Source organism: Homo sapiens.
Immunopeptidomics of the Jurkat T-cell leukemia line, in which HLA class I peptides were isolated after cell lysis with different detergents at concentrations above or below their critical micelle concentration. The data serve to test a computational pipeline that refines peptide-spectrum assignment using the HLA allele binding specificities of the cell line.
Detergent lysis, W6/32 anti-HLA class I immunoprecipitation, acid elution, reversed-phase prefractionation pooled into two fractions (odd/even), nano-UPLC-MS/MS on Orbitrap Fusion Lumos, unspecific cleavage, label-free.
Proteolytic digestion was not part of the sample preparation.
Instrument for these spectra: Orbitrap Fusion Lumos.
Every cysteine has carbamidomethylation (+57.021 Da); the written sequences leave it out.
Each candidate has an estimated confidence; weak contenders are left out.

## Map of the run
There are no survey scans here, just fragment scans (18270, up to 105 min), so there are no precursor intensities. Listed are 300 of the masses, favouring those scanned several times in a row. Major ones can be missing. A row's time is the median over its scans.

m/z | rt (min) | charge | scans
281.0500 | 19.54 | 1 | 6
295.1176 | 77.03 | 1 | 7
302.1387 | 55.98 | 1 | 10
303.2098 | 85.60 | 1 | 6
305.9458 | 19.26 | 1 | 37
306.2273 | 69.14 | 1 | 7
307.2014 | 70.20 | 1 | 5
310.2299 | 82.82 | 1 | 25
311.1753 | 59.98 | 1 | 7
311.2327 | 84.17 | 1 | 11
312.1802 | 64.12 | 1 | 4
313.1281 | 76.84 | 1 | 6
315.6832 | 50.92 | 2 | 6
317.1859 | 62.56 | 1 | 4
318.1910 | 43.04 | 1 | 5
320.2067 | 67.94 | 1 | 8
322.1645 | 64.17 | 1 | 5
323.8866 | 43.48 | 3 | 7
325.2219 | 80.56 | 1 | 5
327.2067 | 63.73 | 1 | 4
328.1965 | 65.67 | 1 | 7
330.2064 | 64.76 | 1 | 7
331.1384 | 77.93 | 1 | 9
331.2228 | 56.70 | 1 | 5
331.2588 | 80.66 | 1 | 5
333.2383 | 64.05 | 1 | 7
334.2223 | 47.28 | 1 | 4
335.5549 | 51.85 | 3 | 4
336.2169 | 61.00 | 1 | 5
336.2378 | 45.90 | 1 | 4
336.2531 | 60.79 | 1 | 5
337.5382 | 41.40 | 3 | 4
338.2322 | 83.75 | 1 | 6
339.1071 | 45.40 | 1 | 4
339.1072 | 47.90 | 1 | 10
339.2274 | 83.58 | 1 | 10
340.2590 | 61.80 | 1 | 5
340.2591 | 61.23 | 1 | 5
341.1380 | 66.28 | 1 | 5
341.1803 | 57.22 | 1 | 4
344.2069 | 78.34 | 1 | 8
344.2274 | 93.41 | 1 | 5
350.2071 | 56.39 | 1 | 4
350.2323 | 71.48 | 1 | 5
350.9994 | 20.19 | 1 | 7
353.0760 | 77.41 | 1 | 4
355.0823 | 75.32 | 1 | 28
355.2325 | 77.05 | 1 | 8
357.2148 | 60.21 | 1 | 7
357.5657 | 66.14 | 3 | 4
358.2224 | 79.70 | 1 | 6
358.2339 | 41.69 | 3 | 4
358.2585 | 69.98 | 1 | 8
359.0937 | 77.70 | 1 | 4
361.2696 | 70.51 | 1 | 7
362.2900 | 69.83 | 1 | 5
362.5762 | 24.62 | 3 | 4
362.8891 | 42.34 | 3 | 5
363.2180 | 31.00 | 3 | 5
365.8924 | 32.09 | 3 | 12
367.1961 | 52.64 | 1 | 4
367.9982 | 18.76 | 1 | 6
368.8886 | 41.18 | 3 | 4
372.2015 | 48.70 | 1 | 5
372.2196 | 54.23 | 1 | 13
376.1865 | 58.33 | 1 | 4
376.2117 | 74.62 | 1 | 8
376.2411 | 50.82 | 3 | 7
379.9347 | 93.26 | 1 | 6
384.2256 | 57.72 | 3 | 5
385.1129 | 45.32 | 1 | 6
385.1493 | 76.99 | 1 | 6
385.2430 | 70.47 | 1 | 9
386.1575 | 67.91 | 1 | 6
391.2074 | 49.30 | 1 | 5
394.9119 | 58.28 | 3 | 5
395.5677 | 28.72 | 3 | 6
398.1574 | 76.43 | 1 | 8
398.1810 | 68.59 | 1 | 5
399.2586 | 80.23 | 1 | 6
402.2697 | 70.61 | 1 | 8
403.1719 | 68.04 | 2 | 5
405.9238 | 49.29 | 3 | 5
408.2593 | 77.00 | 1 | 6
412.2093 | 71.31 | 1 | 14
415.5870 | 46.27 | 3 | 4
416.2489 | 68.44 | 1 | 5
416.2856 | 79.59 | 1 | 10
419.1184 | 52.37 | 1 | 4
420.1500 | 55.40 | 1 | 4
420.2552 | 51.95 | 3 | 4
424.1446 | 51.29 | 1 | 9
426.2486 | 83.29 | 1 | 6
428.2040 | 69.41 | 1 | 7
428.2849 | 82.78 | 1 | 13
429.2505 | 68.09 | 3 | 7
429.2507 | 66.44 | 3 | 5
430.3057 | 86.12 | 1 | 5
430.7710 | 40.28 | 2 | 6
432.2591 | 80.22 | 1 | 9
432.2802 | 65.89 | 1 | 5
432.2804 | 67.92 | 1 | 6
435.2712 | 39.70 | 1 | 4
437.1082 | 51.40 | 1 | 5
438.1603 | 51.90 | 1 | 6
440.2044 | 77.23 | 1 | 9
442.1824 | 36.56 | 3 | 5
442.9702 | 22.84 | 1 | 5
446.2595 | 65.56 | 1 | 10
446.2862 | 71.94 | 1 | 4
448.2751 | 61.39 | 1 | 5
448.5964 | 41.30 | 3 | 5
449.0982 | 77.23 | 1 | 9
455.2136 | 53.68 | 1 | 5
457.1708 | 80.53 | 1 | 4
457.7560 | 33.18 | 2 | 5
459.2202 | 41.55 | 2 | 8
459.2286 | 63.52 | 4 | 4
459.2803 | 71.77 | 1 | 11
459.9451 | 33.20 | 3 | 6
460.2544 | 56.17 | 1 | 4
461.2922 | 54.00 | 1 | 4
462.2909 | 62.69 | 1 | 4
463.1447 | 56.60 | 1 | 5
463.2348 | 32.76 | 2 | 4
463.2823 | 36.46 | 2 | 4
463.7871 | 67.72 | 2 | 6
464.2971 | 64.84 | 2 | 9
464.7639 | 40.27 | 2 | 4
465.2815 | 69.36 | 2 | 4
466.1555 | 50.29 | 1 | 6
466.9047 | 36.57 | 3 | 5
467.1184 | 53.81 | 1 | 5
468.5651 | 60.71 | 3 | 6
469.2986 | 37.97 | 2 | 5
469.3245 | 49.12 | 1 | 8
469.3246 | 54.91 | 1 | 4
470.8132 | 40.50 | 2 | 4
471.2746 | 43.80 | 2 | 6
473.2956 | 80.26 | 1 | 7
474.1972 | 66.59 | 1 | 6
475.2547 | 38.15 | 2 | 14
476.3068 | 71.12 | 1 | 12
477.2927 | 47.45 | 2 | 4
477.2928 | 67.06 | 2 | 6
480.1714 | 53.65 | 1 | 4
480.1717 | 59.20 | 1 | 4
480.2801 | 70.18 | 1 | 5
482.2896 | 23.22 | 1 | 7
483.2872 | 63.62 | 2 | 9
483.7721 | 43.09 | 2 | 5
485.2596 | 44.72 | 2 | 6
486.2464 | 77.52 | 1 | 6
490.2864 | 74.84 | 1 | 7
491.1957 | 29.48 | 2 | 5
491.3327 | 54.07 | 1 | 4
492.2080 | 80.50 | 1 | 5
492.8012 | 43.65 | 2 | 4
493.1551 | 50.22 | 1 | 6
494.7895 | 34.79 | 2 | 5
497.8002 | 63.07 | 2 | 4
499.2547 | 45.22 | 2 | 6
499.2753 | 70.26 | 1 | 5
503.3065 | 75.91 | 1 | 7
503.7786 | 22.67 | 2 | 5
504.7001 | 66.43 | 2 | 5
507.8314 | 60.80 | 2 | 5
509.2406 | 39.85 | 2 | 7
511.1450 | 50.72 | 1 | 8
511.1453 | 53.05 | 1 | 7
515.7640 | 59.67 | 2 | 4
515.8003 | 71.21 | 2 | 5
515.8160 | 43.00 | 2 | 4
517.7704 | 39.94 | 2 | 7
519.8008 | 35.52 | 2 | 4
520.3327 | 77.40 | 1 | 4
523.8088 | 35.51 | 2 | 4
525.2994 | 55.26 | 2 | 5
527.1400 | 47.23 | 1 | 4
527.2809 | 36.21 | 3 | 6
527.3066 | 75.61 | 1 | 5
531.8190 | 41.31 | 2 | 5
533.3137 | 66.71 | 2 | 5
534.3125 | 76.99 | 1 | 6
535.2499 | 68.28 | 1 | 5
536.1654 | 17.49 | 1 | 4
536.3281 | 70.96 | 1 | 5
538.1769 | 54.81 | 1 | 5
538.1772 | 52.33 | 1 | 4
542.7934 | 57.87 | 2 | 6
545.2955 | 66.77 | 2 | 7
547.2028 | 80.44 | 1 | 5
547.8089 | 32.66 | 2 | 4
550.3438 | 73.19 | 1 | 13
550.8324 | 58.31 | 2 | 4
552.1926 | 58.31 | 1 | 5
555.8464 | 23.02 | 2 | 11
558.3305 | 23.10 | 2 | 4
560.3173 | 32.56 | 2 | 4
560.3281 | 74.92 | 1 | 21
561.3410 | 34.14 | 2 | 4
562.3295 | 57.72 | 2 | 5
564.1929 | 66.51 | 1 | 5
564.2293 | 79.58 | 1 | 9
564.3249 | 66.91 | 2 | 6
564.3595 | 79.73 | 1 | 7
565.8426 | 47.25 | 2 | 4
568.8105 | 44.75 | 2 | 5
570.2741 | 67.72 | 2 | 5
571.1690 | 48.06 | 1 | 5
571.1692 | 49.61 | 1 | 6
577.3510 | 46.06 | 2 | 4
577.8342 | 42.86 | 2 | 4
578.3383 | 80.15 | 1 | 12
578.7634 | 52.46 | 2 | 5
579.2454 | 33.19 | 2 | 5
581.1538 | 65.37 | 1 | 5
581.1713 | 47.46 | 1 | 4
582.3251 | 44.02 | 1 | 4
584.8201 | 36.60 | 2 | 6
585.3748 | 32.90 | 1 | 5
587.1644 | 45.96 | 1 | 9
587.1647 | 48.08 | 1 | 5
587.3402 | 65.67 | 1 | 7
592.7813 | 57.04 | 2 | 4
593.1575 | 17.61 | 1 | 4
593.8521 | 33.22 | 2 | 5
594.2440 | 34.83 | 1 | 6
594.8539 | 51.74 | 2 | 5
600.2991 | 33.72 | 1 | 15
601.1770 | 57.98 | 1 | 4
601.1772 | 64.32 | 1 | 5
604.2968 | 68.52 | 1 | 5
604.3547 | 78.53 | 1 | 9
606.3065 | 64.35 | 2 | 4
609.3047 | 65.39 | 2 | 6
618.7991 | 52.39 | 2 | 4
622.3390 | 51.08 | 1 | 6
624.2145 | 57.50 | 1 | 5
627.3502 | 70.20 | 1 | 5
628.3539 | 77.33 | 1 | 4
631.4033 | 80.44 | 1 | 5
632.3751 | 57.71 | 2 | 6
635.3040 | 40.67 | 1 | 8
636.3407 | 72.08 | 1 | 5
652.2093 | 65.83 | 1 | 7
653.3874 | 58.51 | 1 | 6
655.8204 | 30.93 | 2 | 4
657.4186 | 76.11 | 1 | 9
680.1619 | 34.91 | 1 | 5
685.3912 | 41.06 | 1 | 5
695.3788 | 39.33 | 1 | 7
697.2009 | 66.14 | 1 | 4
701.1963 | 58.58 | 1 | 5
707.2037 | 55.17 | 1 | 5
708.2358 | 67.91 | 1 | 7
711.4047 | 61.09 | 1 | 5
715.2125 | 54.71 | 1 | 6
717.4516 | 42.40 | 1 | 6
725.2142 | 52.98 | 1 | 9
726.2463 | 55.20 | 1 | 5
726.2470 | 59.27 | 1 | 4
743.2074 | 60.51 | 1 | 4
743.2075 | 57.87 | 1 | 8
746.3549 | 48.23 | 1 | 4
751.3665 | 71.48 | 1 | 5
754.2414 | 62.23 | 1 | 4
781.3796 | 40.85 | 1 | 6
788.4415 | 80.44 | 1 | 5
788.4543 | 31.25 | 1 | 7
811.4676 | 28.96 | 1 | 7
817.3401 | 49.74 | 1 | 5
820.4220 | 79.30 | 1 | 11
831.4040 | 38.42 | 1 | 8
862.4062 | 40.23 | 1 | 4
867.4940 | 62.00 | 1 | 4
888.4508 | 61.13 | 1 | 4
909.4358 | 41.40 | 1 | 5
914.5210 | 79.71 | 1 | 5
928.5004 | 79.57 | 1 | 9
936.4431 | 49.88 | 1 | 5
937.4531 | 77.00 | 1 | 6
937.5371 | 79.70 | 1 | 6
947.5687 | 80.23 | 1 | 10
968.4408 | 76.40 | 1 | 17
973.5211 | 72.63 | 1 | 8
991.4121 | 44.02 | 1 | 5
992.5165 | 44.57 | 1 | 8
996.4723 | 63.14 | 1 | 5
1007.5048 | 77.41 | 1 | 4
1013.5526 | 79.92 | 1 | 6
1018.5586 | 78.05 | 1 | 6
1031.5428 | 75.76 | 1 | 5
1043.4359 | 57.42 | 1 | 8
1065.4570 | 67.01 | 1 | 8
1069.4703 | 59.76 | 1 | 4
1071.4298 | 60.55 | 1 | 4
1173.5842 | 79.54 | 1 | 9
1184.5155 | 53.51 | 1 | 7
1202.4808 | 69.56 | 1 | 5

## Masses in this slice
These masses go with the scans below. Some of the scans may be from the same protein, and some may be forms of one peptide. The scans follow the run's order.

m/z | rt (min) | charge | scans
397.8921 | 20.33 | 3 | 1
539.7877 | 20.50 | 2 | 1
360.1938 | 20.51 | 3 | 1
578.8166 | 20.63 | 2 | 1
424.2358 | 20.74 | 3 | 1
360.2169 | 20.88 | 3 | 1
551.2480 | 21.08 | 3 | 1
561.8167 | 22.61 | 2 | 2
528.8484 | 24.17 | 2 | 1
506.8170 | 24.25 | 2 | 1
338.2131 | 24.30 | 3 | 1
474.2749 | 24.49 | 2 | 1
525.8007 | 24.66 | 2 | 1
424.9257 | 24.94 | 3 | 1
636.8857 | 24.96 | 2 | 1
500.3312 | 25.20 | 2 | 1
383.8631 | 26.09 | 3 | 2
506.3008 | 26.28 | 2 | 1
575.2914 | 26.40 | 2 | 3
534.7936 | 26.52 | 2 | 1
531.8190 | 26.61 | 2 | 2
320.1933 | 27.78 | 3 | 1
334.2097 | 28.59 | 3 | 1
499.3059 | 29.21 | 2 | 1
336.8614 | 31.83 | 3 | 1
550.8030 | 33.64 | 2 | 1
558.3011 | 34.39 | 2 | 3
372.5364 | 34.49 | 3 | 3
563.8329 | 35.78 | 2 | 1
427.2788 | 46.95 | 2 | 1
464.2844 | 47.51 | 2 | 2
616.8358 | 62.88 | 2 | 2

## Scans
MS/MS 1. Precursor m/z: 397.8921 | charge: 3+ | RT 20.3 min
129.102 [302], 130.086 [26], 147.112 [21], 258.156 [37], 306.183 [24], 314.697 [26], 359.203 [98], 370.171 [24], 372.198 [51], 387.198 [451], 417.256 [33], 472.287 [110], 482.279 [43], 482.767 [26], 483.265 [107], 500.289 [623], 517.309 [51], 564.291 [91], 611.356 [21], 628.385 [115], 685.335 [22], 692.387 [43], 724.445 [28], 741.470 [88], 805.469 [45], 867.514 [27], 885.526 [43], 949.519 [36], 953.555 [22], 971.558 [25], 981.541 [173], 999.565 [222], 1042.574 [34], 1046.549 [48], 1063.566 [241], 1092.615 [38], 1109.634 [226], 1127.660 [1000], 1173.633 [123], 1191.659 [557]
Fragment annotation:
129.102	y1-H2O
130.086	y1-NH3
147.112	y1
258.156	b2
359.203	a3
370.171	b3-NH3
387.198	b3
417.256	y3
564.291	y4
611.356	b5-NH3
628.385	y5-CH4SO
692.387	y5
741.470	y6-CH4SO
805.469	y6
867.514	b7-CH4SO
971.558	y8-CH4SO
1191.659	p
Leading candidate: RTELKM[+15.9949]RNK [99%]
From: Kinesin-associated protein 3 (KIFAP3, Q92845)

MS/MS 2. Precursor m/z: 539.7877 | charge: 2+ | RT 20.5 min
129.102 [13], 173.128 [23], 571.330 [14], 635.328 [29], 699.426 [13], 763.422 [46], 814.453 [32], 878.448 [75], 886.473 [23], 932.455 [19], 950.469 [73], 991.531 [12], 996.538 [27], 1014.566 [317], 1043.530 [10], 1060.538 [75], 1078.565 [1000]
Fragment annotation:
129.102	y1-H2O
173.128	a2
571.330	y5-CH4SO
635.328	y5
699.426	y6-CH4SO
763.422	y6
814.453	y7-CH4SO
878.448	y7
932.455	b8
991.531	y8
1078.565	p
Leading candidate: SLDKAM[+15.9949]RNK [90%]
From: Angiomotin-like protein 1 (AMOTL1, Q8IY63)

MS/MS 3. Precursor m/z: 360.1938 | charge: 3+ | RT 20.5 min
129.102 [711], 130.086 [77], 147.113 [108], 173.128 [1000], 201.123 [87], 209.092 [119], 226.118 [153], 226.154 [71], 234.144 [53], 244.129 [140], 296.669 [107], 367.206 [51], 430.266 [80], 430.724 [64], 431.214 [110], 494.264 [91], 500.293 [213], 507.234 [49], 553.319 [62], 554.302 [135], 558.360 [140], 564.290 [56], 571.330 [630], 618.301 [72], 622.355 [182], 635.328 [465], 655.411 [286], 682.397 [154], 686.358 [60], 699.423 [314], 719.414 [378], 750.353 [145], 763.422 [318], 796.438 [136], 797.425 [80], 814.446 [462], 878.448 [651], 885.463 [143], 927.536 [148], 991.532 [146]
Same neutral mass as scan 2, in a different charge state and at about the same time. The peaks in common include scan 2's y5, y6, y7 and y8.
Fragment annotation:
129.102	y1-H2O
130.086	y1-NH3
147.113	y1
173.128	a2
201.123	b2
244.129	y2-NH3
430.724	y7-H2O²⁺
431.214	y7-NH3²⁺
500.293	y4-CH4SO
564.290	y4
571.330	y5-CH4SO
618.301	y5-NH3
635.328	y5
699.423	y6-CH4SO
763.422	y6
814.446	y7-CH4SO
878.448	y7
927.536	y8-CH4SO
991.532	y8
Leading candidate: SLDKAM[+15.9949]RNK [99%]
From: Angiomotin-like protein 1 (AMOTL1, Q8IY63)

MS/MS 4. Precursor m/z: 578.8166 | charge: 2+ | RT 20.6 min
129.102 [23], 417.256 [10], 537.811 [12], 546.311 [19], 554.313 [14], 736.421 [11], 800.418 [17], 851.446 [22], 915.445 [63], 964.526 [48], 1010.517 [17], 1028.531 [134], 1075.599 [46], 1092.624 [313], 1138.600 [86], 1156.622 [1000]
Fragment annotation:
129.102	y1-H2O
417.256	y3
554.313	y4
736.421	y6-CH4SO
800.418	y6
851.446	y7-CH4SO
915.445	y7
964.526	y8-CH4SO
1010.517	b8
1028.531	y8
1156.622	p
Leading candidate: KIDM[+15.9949]VHRNK [90%]
From: FGFR1 oncogene partner 2 (FGFR1OP2, Q9NVK5)

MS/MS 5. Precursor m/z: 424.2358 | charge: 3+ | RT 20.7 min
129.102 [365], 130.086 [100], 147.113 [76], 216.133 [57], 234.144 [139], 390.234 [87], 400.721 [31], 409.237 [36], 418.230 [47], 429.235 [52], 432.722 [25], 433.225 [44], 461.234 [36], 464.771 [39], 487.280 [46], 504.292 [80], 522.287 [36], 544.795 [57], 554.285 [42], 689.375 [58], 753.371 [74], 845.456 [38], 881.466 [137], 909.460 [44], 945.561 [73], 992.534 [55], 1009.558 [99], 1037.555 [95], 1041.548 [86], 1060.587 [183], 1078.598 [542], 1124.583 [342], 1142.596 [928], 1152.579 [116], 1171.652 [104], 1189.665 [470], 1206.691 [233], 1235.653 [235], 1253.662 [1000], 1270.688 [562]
Fragment annotation:
129.102	y1-H2O
130.086	y1-NH3
147.113	y1
216.133	y2-H2O
234.144	y2
390.234	y4
418.230	p-H2O³⁺
432.722	b7-NH3²⁺
461.234	b8-NH3²⁺
554.285	b10-NH3²⁺
689.375	b6-CH4SO
753.371	b6
881.466	b7
1009.558	a9
1037.555	b9
1041.548	y9
1060.587	b10-CH4SO
1078.598	y10-CH4SO
1124.583	b10
1142.596	y10
1270.688	p
Leading candidate: KTRYM[+15.9949]GKGVSK [98%]
From: Alpha-enolase (ENO1, P06733)

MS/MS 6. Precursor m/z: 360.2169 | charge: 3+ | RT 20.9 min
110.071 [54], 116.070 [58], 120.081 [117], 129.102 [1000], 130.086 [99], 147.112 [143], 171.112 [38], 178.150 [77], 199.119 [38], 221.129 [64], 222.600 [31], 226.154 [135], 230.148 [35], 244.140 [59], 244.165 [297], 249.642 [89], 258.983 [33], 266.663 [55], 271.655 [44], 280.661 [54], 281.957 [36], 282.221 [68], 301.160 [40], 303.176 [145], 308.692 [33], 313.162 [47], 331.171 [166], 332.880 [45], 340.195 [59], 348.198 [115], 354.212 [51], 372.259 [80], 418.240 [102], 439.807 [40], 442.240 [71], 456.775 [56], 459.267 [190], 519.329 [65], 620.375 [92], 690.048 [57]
Fragment annotation:
120.081	immonium F
129.102	y1-H2O
130.086	y1-NH3
147.112	y1
221.129	b4-H2O²⁺
226.154	y2-H2O
230.148	internal KT
244.140	b2
244.165	y2
271.655	b5-H2O²⁺
280.661	b5²⁺
303.176	a3
313.162	b3-H2O
331.171	b3
354.212	p-H2O³⁺
372.259	y3
418.240	b7²⁺
442.240	b4-NH3
459.267	b4
519.329	y4
620.375	y5
Leading candidate: RSSKTFKPK [99%]
From: MOB kinase activator 1A (MOB1A, Q9H8S9) (or a close relative)

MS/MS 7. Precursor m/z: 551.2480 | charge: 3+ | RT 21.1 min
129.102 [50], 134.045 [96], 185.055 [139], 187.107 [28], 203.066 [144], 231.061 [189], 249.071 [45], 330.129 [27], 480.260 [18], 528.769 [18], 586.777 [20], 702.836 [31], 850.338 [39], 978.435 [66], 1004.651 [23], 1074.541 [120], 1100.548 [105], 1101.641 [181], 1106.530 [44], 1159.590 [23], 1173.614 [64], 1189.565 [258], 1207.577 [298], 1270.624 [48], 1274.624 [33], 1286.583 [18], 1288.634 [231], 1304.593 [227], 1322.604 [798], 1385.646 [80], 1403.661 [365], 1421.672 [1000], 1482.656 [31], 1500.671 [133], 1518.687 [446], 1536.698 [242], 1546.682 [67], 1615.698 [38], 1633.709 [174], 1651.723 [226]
Fragment annotation:
134.045	y1
203.066	a2
231.061	b2
249.071	y2
330.129	b3
850.338	y7
978.435	y8
1106.530	y9
1159.590	b10
1189.565	y10-H2O
1207.577	y10
1274.624	b11
1304.593	y11-H2O
1322.604	y11
1385.646	b12-H2O
1403.661	b12
1421.672	y12
1500.671	b13-H2O
1518.687	b13
1536.698	y13
1651.723	p
Leading candidate: DDVDTKKQKTDEDD [99%]
From: Prothymosin alpha (PTMA, P06454)

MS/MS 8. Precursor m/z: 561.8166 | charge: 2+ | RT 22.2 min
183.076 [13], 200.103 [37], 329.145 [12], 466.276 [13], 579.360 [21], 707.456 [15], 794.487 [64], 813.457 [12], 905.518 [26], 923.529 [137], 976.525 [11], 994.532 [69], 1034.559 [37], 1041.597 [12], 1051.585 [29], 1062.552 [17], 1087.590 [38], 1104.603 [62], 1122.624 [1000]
Fragment annotation:
183.076	b2-NH3
200.103	b2
329.145	b3
466.276	y3
579.360	y4
707.456	y5
794.487	y6
813.457	b7
905.518	y7-H2O
923.529	y7
976.525	b8
1034.559	y8-NH3
1051.585	y8
1122.624	p
Leading candidate: AQESKIRYK [99%]
From: Extended synaptotagmin-2 (ESYT2, A0FGR8)

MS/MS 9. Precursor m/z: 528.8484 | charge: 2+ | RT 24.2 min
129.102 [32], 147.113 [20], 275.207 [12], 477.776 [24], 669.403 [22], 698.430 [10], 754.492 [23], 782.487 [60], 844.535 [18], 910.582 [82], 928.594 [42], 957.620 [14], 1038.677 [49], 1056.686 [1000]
Fragment annotation:
129.102	y1-H2O
147.113	y1
275.207	y2
669.403	b6
754.492	a7
782.487	b7
844.535	y7
910.582	b8
957.620	y8
1056.686	p
Leading candidate: VLARTQIKK [99%]
From: T-cell antigen CD7 (CD7, P09564)

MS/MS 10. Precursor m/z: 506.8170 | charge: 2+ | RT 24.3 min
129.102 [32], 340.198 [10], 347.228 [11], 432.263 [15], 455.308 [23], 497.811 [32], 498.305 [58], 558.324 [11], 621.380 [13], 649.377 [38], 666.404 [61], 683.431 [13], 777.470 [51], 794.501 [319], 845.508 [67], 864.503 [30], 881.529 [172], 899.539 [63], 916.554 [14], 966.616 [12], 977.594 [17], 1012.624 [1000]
Fragment annotation:
340.198	internal PNK
347.228	y3
432.263	b8-H2O²⁺
455.308	b4
497.811	p-H2O²⁺
498.305	p-NH3²⁺
558.324	y5
649.377	b6-NH3
666.404	b6
777.470	b7-NH3
794.501	b7
864.503	b8-NH3
881.529	b8
1012.624	p
Leading candidate: RVKAPNKSL [99%]
From: U4/U6.U5 tri-snRNP-associated protein 1 (SART1, O43290)

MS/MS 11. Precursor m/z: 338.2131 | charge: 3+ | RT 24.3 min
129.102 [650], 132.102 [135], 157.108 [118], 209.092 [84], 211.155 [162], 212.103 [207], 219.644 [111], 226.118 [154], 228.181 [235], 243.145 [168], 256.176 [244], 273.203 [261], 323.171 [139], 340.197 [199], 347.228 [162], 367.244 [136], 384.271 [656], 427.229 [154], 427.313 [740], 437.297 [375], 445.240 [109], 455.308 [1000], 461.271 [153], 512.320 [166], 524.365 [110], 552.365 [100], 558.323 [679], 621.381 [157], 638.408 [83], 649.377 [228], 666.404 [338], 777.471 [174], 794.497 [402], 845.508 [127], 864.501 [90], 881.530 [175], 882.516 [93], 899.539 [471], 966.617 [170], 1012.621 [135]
Same neutral mass as scan 10, at another charge and at about the same time. The peaks in common include that scan's b4, b6, b7, b8, y3 and y5.
Fragment annotation:
132.102	y1
212.103	internal PN
219.644	b4-NH3²⁺
228.181	a2
243.145	internal NK
256.176	b2
340.197	internal PNK
347.228	y3
367.244	b3-NH3
384.271	b3
427.229	internal PNKS
427.313	a4
437.297	b4-H2O
455.308	b4
461.271	y4
524.365	a5
552.365	b5
558.323	y5
638.408	a6
649.377	b6-NH3
666.404	b6
777.471	b7-NH3
794.497	b7
864.501	b8-NH3
881.530	b8
1012.621	p
Leading candidate: RVKAPNKSL [99%]
From: U4/U6.U5 tri-snRNP-associated protein 1 (SART1, O43290)

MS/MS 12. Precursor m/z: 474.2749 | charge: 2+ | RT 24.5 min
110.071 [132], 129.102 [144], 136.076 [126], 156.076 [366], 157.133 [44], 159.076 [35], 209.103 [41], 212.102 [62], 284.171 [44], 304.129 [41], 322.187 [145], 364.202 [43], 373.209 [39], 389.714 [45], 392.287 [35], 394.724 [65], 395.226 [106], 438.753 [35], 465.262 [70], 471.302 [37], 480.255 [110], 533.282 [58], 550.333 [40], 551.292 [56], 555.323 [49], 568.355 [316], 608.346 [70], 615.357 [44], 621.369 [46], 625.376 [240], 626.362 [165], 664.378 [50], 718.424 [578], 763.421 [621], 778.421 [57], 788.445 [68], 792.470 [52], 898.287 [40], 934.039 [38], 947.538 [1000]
Fragment annotation:
110.071	immonium H
156.076	y1
157.133	a2
284.171	y2
322.187	b3
373.209	y7-H2O²⁺
438.753	y8²⁺
480.255	b5
533.282	b6-H2O
551.292	b6
555.323	y5
608.346	y6-H2O
626.362	y6
664.378	b7
763.421	y7
792.470	b8
947.538	p
Leading candidate: ALHASALKH [99%]
From: Protein SFI1 homolog (SFI1, A8K8P3)
Further peaks fit a co-eluting peptide: GTYGPPAKR [z=2] - b2 159.076, y4 471.302, y5 568.355, y6 625.376, y7 788.445

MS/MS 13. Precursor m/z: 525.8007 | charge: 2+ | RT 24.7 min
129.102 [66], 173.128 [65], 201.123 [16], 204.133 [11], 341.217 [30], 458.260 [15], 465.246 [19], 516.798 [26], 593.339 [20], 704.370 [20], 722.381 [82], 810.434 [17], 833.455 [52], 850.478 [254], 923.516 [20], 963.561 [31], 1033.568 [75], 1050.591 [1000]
Fragment annotation:
129.102	y1-H2O
173.128	a2
201.123	b2
204.133	y2
458.260	b4
465.246	y4
516.798	p-H2O²⁺
593.339	y5
704.370	y6-H2O
722.381	y6
833.455	y7-NH3
850.478	y7
963.561	y8
1050.591	p
Leading candidate: SLKEKFNGK [99%]
From: Gamma-interferon-inducible protein 16 (IFI16, Q16666)

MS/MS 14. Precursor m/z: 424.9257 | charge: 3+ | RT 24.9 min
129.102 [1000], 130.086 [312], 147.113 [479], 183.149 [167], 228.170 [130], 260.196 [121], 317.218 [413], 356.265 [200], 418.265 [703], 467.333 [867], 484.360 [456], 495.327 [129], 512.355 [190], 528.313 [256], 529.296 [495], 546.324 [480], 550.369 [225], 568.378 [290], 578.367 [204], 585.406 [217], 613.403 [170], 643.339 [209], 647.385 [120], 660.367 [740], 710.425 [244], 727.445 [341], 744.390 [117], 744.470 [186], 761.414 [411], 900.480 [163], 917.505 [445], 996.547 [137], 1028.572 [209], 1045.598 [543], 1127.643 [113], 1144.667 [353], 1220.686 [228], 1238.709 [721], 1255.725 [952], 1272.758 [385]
Fragment annotation:
129.102	y1-H2O
130.086	y1-NH3
147.113	y1
228.170	b2
260.196	y2
317.218	y3
356.265	b3
418.265	y4
484.360	a5
495.327	b5-NH3
512.355	b5
528.313	y5-H2O
529.296	y5-NH3
546.324	y5
585.406	a6
613.403	b6
643.339	y6-NH3
660.367	y6
710.425	b7-NH3
727.445	b7
744.390	y7-NH3
761.414	y7
900.480	y9-NH3
917.505	y9
996.547	b10-NH3
1028.572	y10-NH3
1045.598	y10
1127.643	y11-NH3
1144.667	y11
1272.758	p
Leading candidate: KVKGVTNQTGLK [99%]
From: Probable U3 small nucleolar RNA-associated protein 11 (UTP11, Q9Y3A2)

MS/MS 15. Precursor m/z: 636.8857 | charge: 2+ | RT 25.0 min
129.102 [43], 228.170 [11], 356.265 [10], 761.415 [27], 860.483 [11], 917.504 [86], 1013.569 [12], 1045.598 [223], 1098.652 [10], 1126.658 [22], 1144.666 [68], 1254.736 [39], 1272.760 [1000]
Same neutral mass as scan 14, at another charge and at about the same time. Shared peaks include that scan's b2, b3, y7, y9, y10 and y11.
Fragment annotation:
129.102	y1-H2O
228.170	b2
356.265	b3
761.415	y7
860.483	y8
917.504	y9
1013.569	b10
1045.598	y10
1126.658	b11
1144.666	y11
1272.760	p
Leading candidate: KVKGVTNQTGLK [99%]
From: Probable U3 small nucleolar RNA-associated protein 11 (UTP11, Q9Y3A2)

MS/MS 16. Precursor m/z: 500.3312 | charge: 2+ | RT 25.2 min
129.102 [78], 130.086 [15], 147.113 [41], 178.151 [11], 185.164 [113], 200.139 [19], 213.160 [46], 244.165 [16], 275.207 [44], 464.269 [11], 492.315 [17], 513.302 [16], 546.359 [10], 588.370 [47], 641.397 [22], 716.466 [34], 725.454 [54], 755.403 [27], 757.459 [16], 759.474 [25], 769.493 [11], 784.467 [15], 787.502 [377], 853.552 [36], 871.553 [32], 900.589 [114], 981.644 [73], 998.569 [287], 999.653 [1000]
Fragment annotation:
129.102	y1-H2O
130.086	y1-NH3
147.113	y1
185.164	a2
213.160	b2
275.207	y2
588.370	y5
716.466	y6
725.454	b7
769.493	y7-H2O
787.502	y7
853.552	b8
900.589	y8
999.653	p
Leading candidate: VIAKALEKK [99%]
From: Ran GTPase-activating protein 1 (RANGAP1, P46060)

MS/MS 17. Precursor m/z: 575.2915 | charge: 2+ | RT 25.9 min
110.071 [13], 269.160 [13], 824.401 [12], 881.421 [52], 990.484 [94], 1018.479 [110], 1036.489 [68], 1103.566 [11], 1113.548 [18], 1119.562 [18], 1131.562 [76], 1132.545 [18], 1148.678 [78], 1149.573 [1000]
Fragment annotation:
110.071	immonium H
269.160	y2
824.401	b9
881.421	b10
990.484	a11
1018.479	b11
1149.573	p
Leading candidate: SPRGPGQGSGHL [90%]
From: Arf-GAP with coiled-coil, ANK repeat and PH domain-containing protein 1 (ACAP1, Q15027)

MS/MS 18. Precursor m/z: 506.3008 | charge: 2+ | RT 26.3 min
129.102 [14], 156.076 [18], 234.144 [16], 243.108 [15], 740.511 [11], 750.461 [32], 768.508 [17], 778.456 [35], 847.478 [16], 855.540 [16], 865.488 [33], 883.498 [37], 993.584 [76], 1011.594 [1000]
Fragment annotation:
129.102	y1-H2O
234.144	y2
750.461	a7
778.456	b7
847.478	b8-H2O
865.488	b8
1011.594	p
Leading candidate: [-17.0265]-QVKRPSVSK [90%]
From: Extended synaptotagmin-2 (ESYT2, A0FGR8)

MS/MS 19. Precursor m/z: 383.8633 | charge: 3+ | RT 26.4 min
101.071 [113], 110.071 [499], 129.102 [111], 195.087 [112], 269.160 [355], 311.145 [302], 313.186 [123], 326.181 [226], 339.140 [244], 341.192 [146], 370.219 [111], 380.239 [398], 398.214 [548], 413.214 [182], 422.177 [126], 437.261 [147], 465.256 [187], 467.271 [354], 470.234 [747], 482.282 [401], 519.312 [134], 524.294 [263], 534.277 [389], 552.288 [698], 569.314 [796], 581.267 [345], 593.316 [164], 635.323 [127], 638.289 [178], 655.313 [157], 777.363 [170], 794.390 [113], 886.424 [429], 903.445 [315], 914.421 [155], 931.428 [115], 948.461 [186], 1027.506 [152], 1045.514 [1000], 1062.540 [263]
Fragment annotation:
101.071	immonium Q
110.071	immonium H
195.087	internal GH
269.160	y2
326.181	y3
339.140	internal GSGH
341.192	b3
370.219	a4
398.214	b4
413.214	y4
465.256	internal PRGPG
470.234	y5
524.294	a6
534.277	b6-H2O
552.288	b6
581.267	y6-NH3
593.316	internal PRGPGQ
638.289	y7-NH3
655.313	y7
948.461	y10-NH3
1045.514	y11-NH3
1062.540	y11
Leading candidate: SPRGPGQGSGHL [99%]
From: Arf-GAP with coiled-coil, ANK repeat and PH domain-containing protein 1 (ACAP1, Q15027)

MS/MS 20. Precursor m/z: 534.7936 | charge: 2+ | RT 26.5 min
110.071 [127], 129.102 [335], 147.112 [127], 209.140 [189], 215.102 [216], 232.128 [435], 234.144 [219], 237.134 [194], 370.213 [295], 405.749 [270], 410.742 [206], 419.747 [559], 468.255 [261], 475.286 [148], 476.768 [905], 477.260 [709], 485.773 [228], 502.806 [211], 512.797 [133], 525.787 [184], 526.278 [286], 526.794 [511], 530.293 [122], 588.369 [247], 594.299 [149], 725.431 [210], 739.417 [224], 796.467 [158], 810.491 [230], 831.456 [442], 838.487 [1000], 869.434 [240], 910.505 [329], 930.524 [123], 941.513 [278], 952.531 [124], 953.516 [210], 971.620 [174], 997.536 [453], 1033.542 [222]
Fragment annotation:
110.071	immonium H
129.102	y1-H2O
147.112	y1
234.144	y2
475.286	y4
525.787	p-H2O²⁺
526.278	p-NH3²⁺
588.369	y5
594.299	b6
725.431	y6
796.467	y7
910.505	y8
997.536	y9
Leading candidate: ASNAHLLQSK [99%]
From: Ras-responsive element-binding protein 1 (RREB1, Q92766)
Further peaks fit a co-eluting peptide: KPRAGQTVNV [z=2] - y2 232.128, b7 739.417, b8 838.487, y9 941.513, b9 952.531

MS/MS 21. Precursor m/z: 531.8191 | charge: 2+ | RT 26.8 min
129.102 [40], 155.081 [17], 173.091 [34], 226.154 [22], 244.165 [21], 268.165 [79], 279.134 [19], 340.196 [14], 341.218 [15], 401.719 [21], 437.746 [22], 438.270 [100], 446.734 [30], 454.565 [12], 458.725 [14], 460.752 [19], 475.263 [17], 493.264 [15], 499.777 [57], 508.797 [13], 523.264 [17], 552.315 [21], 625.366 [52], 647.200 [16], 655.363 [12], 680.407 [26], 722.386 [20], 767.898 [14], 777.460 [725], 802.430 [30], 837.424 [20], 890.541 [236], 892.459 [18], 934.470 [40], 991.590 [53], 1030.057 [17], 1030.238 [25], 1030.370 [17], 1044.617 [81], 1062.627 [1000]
Fragment annotation:
129.102	y1-H2O
155.081	b2-H2O
173.091	b2
226.154	y2-H2O
244.165	y2
268.165	b3-H2O
340.196	internal PKN
341.218	y3
438.270	y4
552.315	y5
625.366	b6
680.407	y6
777.460	y7
890.541	y8
991.590	y9
1062.627	p
Leading candidate: ATLPKNPPPK [99%]
From: Transcription factor 20 (TCF20, Q9UGU0)

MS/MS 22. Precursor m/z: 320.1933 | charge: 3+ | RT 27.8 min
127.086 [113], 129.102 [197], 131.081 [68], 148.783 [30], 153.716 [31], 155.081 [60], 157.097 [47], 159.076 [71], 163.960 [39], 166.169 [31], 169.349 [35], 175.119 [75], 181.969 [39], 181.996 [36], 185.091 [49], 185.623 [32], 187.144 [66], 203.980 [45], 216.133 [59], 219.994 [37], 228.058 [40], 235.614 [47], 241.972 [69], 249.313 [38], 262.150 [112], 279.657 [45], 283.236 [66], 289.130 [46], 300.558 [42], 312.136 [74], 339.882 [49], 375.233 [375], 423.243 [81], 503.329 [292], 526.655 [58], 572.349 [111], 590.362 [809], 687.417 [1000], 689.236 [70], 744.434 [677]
Fragment annotation:
127.086	internal GP-CO
131.081	internal TG-CO
155.081	internal GP
157.097	internal PS-CO
159.076	internal TG
175.119	y1
185.091	internal PS
187.144	a2
216.133	internal SK
262.150	y2
375.233	y3
423.243	y8²⁺
503.329	y4
572.349	y5-H2O
590.362	y5
687.417	y6
744.434	y7
Leading candidate: ITGPSKLSR [99%]
From: Nuclear receptor corepressor 1 (NCOR1, O75376)

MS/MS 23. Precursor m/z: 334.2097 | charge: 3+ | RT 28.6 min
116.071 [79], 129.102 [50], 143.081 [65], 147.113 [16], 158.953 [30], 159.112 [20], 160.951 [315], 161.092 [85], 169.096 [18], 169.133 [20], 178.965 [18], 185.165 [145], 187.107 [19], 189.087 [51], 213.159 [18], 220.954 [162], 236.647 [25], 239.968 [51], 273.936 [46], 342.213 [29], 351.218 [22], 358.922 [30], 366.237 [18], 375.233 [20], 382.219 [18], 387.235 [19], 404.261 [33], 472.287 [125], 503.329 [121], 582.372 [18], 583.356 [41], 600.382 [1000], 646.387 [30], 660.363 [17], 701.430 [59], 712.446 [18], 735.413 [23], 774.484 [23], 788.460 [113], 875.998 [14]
Fragment annotation:
116.071	y2-NH3²⁺
129.102	y1-H2O
147.113	y1
159.112	internal VS-CO
161.092	internal ST-CO
169.096	internal VS-H2O
185.165	a2
187.107	internal VS
189.087	internal ST
213.159	b2
342.213	y6-H2O²⁺
351.218	y6²⁺
387.235	y3-NH3
404.261	y3
503.329	y4
582.372	y5-H2O
583.356	y5-NH3
600.382	y5
701.430	y6
788.460	y7
Leading candidate: LVSTPVRTK [99%]
From: Nuclear receptor corepressor 1 (NCOR1, O75376)

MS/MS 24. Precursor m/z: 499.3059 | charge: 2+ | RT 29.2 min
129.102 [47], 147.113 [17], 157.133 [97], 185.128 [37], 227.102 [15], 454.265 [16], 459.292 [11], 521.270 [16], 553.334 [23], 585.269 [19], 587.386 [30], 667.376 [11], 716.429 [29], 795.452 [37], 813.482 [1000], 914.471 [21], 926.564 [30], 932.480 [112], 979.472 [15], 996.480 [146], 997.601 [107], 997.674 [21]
Fragment annotation:
129.102	y1-H2O
147.113	y1
157.133	a2
185.128	b2
227.102	internal PE
454.265	internal PEKV
459.292	y4
553.334	internal PEKVV
587.386	y5
667.376	internal PEKVVN
716.429	y6
813.482	y7
926.564	y8
997.601	p
Leading candidate: ALPEKVVNK [99%]
From: AT-rich interactive domain-containing protein 4B (ARID4B, Q4LE39)

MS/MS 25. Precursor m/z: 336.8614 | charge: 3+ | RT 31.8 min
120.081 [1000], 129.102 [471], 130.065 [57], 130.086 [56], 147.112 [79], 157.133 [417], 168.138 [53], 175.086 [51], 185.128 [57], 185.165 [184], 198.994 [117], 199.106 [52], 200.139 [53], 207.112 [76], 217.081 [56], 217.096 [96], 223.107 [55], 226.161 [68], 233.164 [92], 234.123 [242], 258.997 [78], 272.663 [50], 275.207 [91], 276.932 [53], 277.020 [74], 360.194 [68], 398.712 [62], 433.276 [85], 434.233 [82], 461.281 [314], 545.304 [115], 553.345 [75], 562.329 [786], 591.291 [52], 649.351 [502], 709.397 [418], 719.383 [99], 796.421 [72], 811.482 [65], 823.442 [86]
Fragment annotation:
120.081	immonium F
129.102	y1-H2O
130.086	y1-NH3
147.112	y1
185.165	a2
200.139	internal AK
217.081	internal SE
272.663	y5-H2O²⁺
275.207	y2
398.712	y7²⁺
433.276	y4
562.329	y5
649.351	y6
796.421	y7
Leading candidate: VLFSESAKK [99%]
From: Methylcrotonoyl-CoA carboxylase beta chain, mitochondrial (MCCC2, Q9HCC0)

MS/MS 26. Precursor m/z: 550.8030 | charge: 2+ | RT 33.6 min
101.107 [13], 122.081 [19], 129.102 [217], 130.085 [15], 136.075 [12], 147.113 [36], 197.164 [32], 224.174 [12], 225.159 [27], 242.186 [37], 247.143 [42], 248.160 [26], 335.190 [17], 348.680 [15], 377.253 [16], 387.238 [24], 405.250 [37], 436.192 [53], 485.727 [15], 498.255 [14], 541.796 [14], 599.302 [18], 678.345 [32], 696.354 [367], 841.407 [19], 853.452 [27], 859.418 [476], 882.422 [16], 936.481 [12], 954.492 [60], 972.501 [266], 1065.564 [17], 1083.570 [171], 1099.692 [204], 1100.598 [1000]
Fragment annotation:
101.107	a1
129.102	y1-H2O
130.085	y1-NH3
136.075	immonium Y
147.113	y1
224.174	b2-H2O
225.159	b2-NH3
242.186	b2
248.160	y2
335.190	y3
348.680	y6²⁺
377.253	a3
387.238	b3-H2O
405.250	b3
498.255	y4
541.796	p-H2O²⁺
599.302	y5
678.345	y6-H2O
696.354	y6
841.407	y7-H2O
859.418	y7
936.481	b8-H2O
954.492	b8
972.501	y8
1100.598	p
Leading candidate: KLYPTYSTK [99%]
From: Phosphatidylinositol-glycan-specific phospholipase D (GPLD1, P80108)

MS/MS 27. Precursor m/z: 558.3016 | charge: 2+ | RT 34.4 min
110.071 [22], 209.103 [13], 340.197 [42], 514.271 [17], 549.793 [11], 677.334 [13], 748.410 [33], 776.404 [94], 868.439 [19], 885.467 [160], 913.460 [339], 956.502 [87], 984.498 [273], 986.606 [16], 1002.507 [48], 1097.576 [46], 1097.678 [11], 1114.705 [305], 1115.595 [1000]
Fragment annotation:
110.071	immonium H
340.197	y3
514.271	b4
677.334	b5
748.410	a6
776.404	b6
885.467	a7
913.460	b7
956.502	a8
984.498	b8
1115.595	p
Leading candidate: KRNDYVHAL [99%]
From: Protein arginine N-methyltransferase 1 (PRMT1, Q99873)

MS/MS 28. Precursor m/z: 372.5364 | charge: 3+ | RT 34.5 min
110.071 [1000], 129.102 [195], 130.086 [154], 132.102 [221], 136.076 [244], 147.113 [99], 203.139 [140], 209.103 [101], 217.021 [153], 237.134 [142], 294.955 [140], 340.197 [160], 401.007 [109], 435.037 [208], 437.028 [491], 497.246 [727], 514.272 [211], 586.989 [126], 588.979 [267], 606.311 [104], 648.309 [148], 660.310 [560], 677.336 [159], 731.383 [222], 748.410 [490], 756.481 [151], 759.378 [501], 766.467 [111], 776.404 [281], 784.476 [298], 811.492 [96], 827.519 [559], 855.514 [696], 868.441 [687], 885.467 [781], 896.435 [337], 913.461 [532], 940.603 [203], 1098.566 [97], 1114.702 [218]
Same neutral mass as scan 27, at another charge and at about the same time. The peaks in common include scan 27's b4, b5, b6, b7 and y3.
Fragment annotation:
110.071	immonium H
132.102	y1
136.076	immonium Y
203.139	y2
209.103	internal HA
237.134	internal VH
340.197	y3
497.246	b4-NH3
514.272	b4
660.310	b5-NH3
677.336	b5
748.410	a6
759.378	b6-NH3
776.404	b6
885.467	a7
896.435	b7-NH3
913.461	b7
Leading candidate: KRNDYVHAL [99%]
From: Protein arginine N-methyltransferase 1 (PRMT1, Q99873)

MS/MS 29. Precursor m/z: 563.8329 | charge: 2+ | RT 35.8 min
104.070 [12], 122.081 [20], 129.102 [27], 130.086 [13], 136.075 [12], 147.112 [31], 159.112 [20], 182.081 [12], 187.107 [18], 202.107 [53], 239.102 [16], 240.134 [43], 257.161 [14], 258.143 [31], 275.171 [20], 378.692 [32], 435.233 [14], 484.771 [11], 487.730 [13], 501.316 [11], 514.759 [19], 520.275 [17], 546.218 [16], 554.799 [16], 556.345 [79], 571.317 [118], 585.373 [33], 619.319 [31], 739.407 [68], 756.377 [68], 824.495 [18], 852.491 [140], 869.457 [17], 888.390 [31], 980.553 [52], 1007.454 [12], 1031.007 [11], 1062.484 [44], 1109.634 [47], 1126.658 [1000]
Fragment annotation:
129.102	y1-H2O
130.086	y1-NH3
147.112	y1
159.112	a2
187.107	b2
257.161	y2-H2O
258.143	y2-NH3
275.171	y2
556.345	y5
571.317	b5
739.407	b7
824.495	a8
852.491	b8
980.553	b9
1126.658	p
Leading candidate: SVLRDPALQK [99%]
From: Separin (ESPL1, Q14674)

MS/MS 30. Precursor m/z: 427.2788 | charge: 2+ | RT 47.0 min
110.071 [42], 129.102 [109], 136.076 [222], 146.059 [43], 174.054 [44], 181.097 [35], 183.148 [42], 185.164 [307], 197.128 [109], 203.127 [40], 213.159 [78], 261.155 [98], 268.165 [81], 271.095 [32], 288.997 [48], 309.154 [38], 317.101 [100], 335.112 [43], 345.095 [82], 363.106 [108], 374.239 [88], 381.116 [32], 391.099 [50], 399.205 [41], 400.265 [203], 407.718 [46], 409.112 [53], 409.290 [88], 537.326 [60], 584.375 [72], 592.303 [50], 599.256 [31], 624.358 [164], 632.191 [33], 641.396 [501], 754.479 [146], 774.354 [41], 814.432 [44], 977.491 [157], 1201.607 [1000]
Fragment annotation:
129.102	y1-H2O
185.164	a2
213.159	b2
261.155	y2
268.165	internal LGP
374.239	y3
584.375	y5
641.396	y6
754.479	y7
Leading candidate: VLGPIINK [99%]
From: Ras GTPase-activating protein 4 (RASA4, O43374) (or a close relative)

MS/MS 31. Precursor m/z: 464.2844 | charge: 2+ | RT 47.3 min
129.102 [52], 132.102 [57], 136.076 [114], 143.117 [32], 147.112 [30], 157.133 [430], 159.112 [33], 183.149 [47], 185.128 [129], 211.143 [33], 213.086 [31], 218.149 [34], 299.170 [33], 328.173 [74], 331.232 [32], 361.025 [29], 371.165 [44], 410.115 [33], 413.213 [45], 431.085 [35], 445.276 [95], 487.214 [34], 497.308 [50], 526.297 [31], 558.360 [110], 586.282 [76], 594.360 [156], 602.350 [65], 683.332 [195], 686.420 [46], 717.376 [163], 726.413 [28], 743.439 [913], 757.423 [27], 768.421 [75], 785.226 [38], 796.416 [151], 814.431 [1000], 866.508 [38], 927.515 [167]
Fragment annotation:
129.102	y1-H2O
147.112	y1
157.133	a2
185.128	b2
218.149	y2
299.170	internal LGQ
331.232	y3
413.213	internal GQIN
445.276	y4
558.360	y5
686.420	y6
726.413	y7-NH3
743.439	y7
Leading candidate: ALGQINIAK [99%]
From: GTP-binding protein 4 (GTPBP4, Q9BZE4)

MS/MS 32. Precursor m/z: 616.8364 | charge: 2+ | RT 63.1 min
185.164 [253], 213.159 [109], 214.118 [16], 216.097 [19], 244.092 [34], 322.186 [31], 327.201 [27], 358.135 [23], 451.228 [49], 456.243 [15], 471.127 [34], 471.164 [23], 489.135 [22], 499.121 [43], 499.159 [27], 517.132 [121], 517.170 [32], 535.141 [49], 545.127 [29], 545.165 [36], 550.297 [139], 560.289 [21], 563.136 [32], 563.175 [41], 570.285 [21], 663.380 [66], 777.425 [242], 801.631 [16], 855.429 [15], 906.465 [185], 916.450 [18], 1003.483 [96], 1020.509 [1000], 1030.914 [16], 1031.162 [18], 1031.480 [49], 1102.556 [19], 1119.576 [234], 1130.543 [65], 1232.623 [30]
Fragment annotation:
185.164	a2
213.159	b2
214.118	internal VN
216.097	internal NE-CO
244.092	internal NE
322.186	y2
327.201	b3
358.135	internal NEN
451.228	y3
456.243	b4
550.297	y4
560.289	y9²⁺
570.285	b5
663.380	y5
777.425	y6
906.465	y7
1003.483	y8-NH3
1020.509	y8
1102.556	y9-NH3
1119.576	y9
Leading candidate: IVNENLVERF [99%]
From: Ribonucleoside-diphosphate reductase subunit M2 (RRM2, P31350) (or a close relative)

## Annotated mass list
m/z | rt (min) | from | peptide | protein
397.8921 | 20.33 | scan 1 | RTELKM[+15.9949]RNK | KIFAP3
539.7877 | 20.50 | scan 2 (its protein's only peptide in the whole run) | SLDKAM[+15.9949]RNK | AMOTL1 (rests on one peptide)
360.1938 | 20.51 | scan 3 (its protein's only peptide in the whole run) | SLDKAM[+15.9949]RNK | AMOTL1 (rests on one peptide)
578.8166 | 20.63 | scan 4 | KIDM[+15.9949]VHRNK | FGFR1OP2
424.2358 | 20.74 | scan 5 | KTRYM[+15.9949]GKGVSK | ENO1
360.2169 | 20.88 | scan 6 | RSSKTFKPK | MOB1A (or a close relative)
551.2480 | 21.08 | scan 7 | DDVDTKKQKTDEDD | PTMA
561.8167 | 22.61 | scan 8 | AQESKIRYK | ESYT2
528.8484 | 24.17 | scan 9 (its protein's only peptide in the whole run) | VLARTQIKK | CD7 (rests on one peptide)
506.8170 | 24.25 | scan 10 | RVKAPNKSL | SART1
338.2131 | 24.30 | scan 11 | RVKAPNKSL | SART1
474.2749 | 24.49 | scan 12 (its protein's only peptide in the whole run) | ALHASALKH | SFI1 (rests on one peptide)
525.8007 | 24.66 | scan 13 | SLKEKFNGK | IFI16
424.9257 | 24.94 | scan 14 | KVKGVTNQTGLK | UTP11
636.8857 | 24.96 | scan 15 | KVKGVTNQTGLK | UTP11
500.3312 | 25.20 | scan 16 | VIAKALEKK | RANGAP1
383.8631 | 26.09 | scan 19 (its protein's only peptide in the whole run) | SPRGPGQGSGHL | ACAP1 (rests on one peptide)
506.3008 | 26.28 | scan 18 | [-17.0265]-QVKRPSVSK | ESYT2
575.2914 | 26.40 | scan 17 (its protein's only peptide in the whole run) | SPRGPGQGSGHL | ACAP1 (rests on one peptide)
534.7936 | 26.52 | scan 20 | ASNAHLLQSK | RREB1
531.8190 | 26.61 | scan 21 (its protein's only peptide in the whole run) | ATLPKNPPPK | TCF20 (rests on one peptide)
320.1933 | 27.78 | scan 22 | ITGPSKLSR | NCOR1
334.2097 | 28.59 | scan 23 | LVSTPVRTK | NCOR1
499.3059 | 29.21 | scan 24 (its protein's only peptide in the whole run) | ALPEKVVNK | ARID4B (rests on one peptide)
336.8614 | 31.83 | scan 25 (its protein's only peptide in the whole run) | VLFSESAKK | MCCC2 (rests on one peptide)
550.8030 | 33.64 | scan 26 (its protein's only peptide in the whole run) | KLYPTYSTK | GPLD1 (rests on one peptide)
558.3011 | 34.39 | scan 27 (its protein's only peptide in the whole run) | KRNDYVHAL | PRMT1 (rests on one peptide)
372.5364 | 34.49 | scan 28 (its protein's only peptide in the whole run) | KRNDYVHAL | PRMT1 (rests on one peptide)
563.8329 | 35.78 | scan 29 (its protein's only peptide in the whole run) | SVLRDPALQK | ESPL1 (rests on one peptide)
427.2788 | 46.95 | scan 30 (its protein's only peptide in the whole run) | VLGPIINK | RASA4 (or a close relative) (rests on one peptide)
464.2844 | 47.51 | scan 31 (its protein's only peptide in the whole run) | ALGQINIAK | GTPBP4 (rests on one peptide)
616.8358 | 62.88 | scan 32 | IVNENLVERF | RRM2 (or a close relative)

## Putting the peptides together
- Scans 8 and 18: 2 peptides of Extended synaptotagmin-2 (ESYT2, A0FGR8). These scans cover residues 570-578 and 671-679 of its 921 residues.
- Scans 22 and 23: 2 peptides of Nuclear receptor corepressor 1 (NCOR1, O75376). These scans cover residues 1407-1415 and 2088-2096 of its 2440 residues.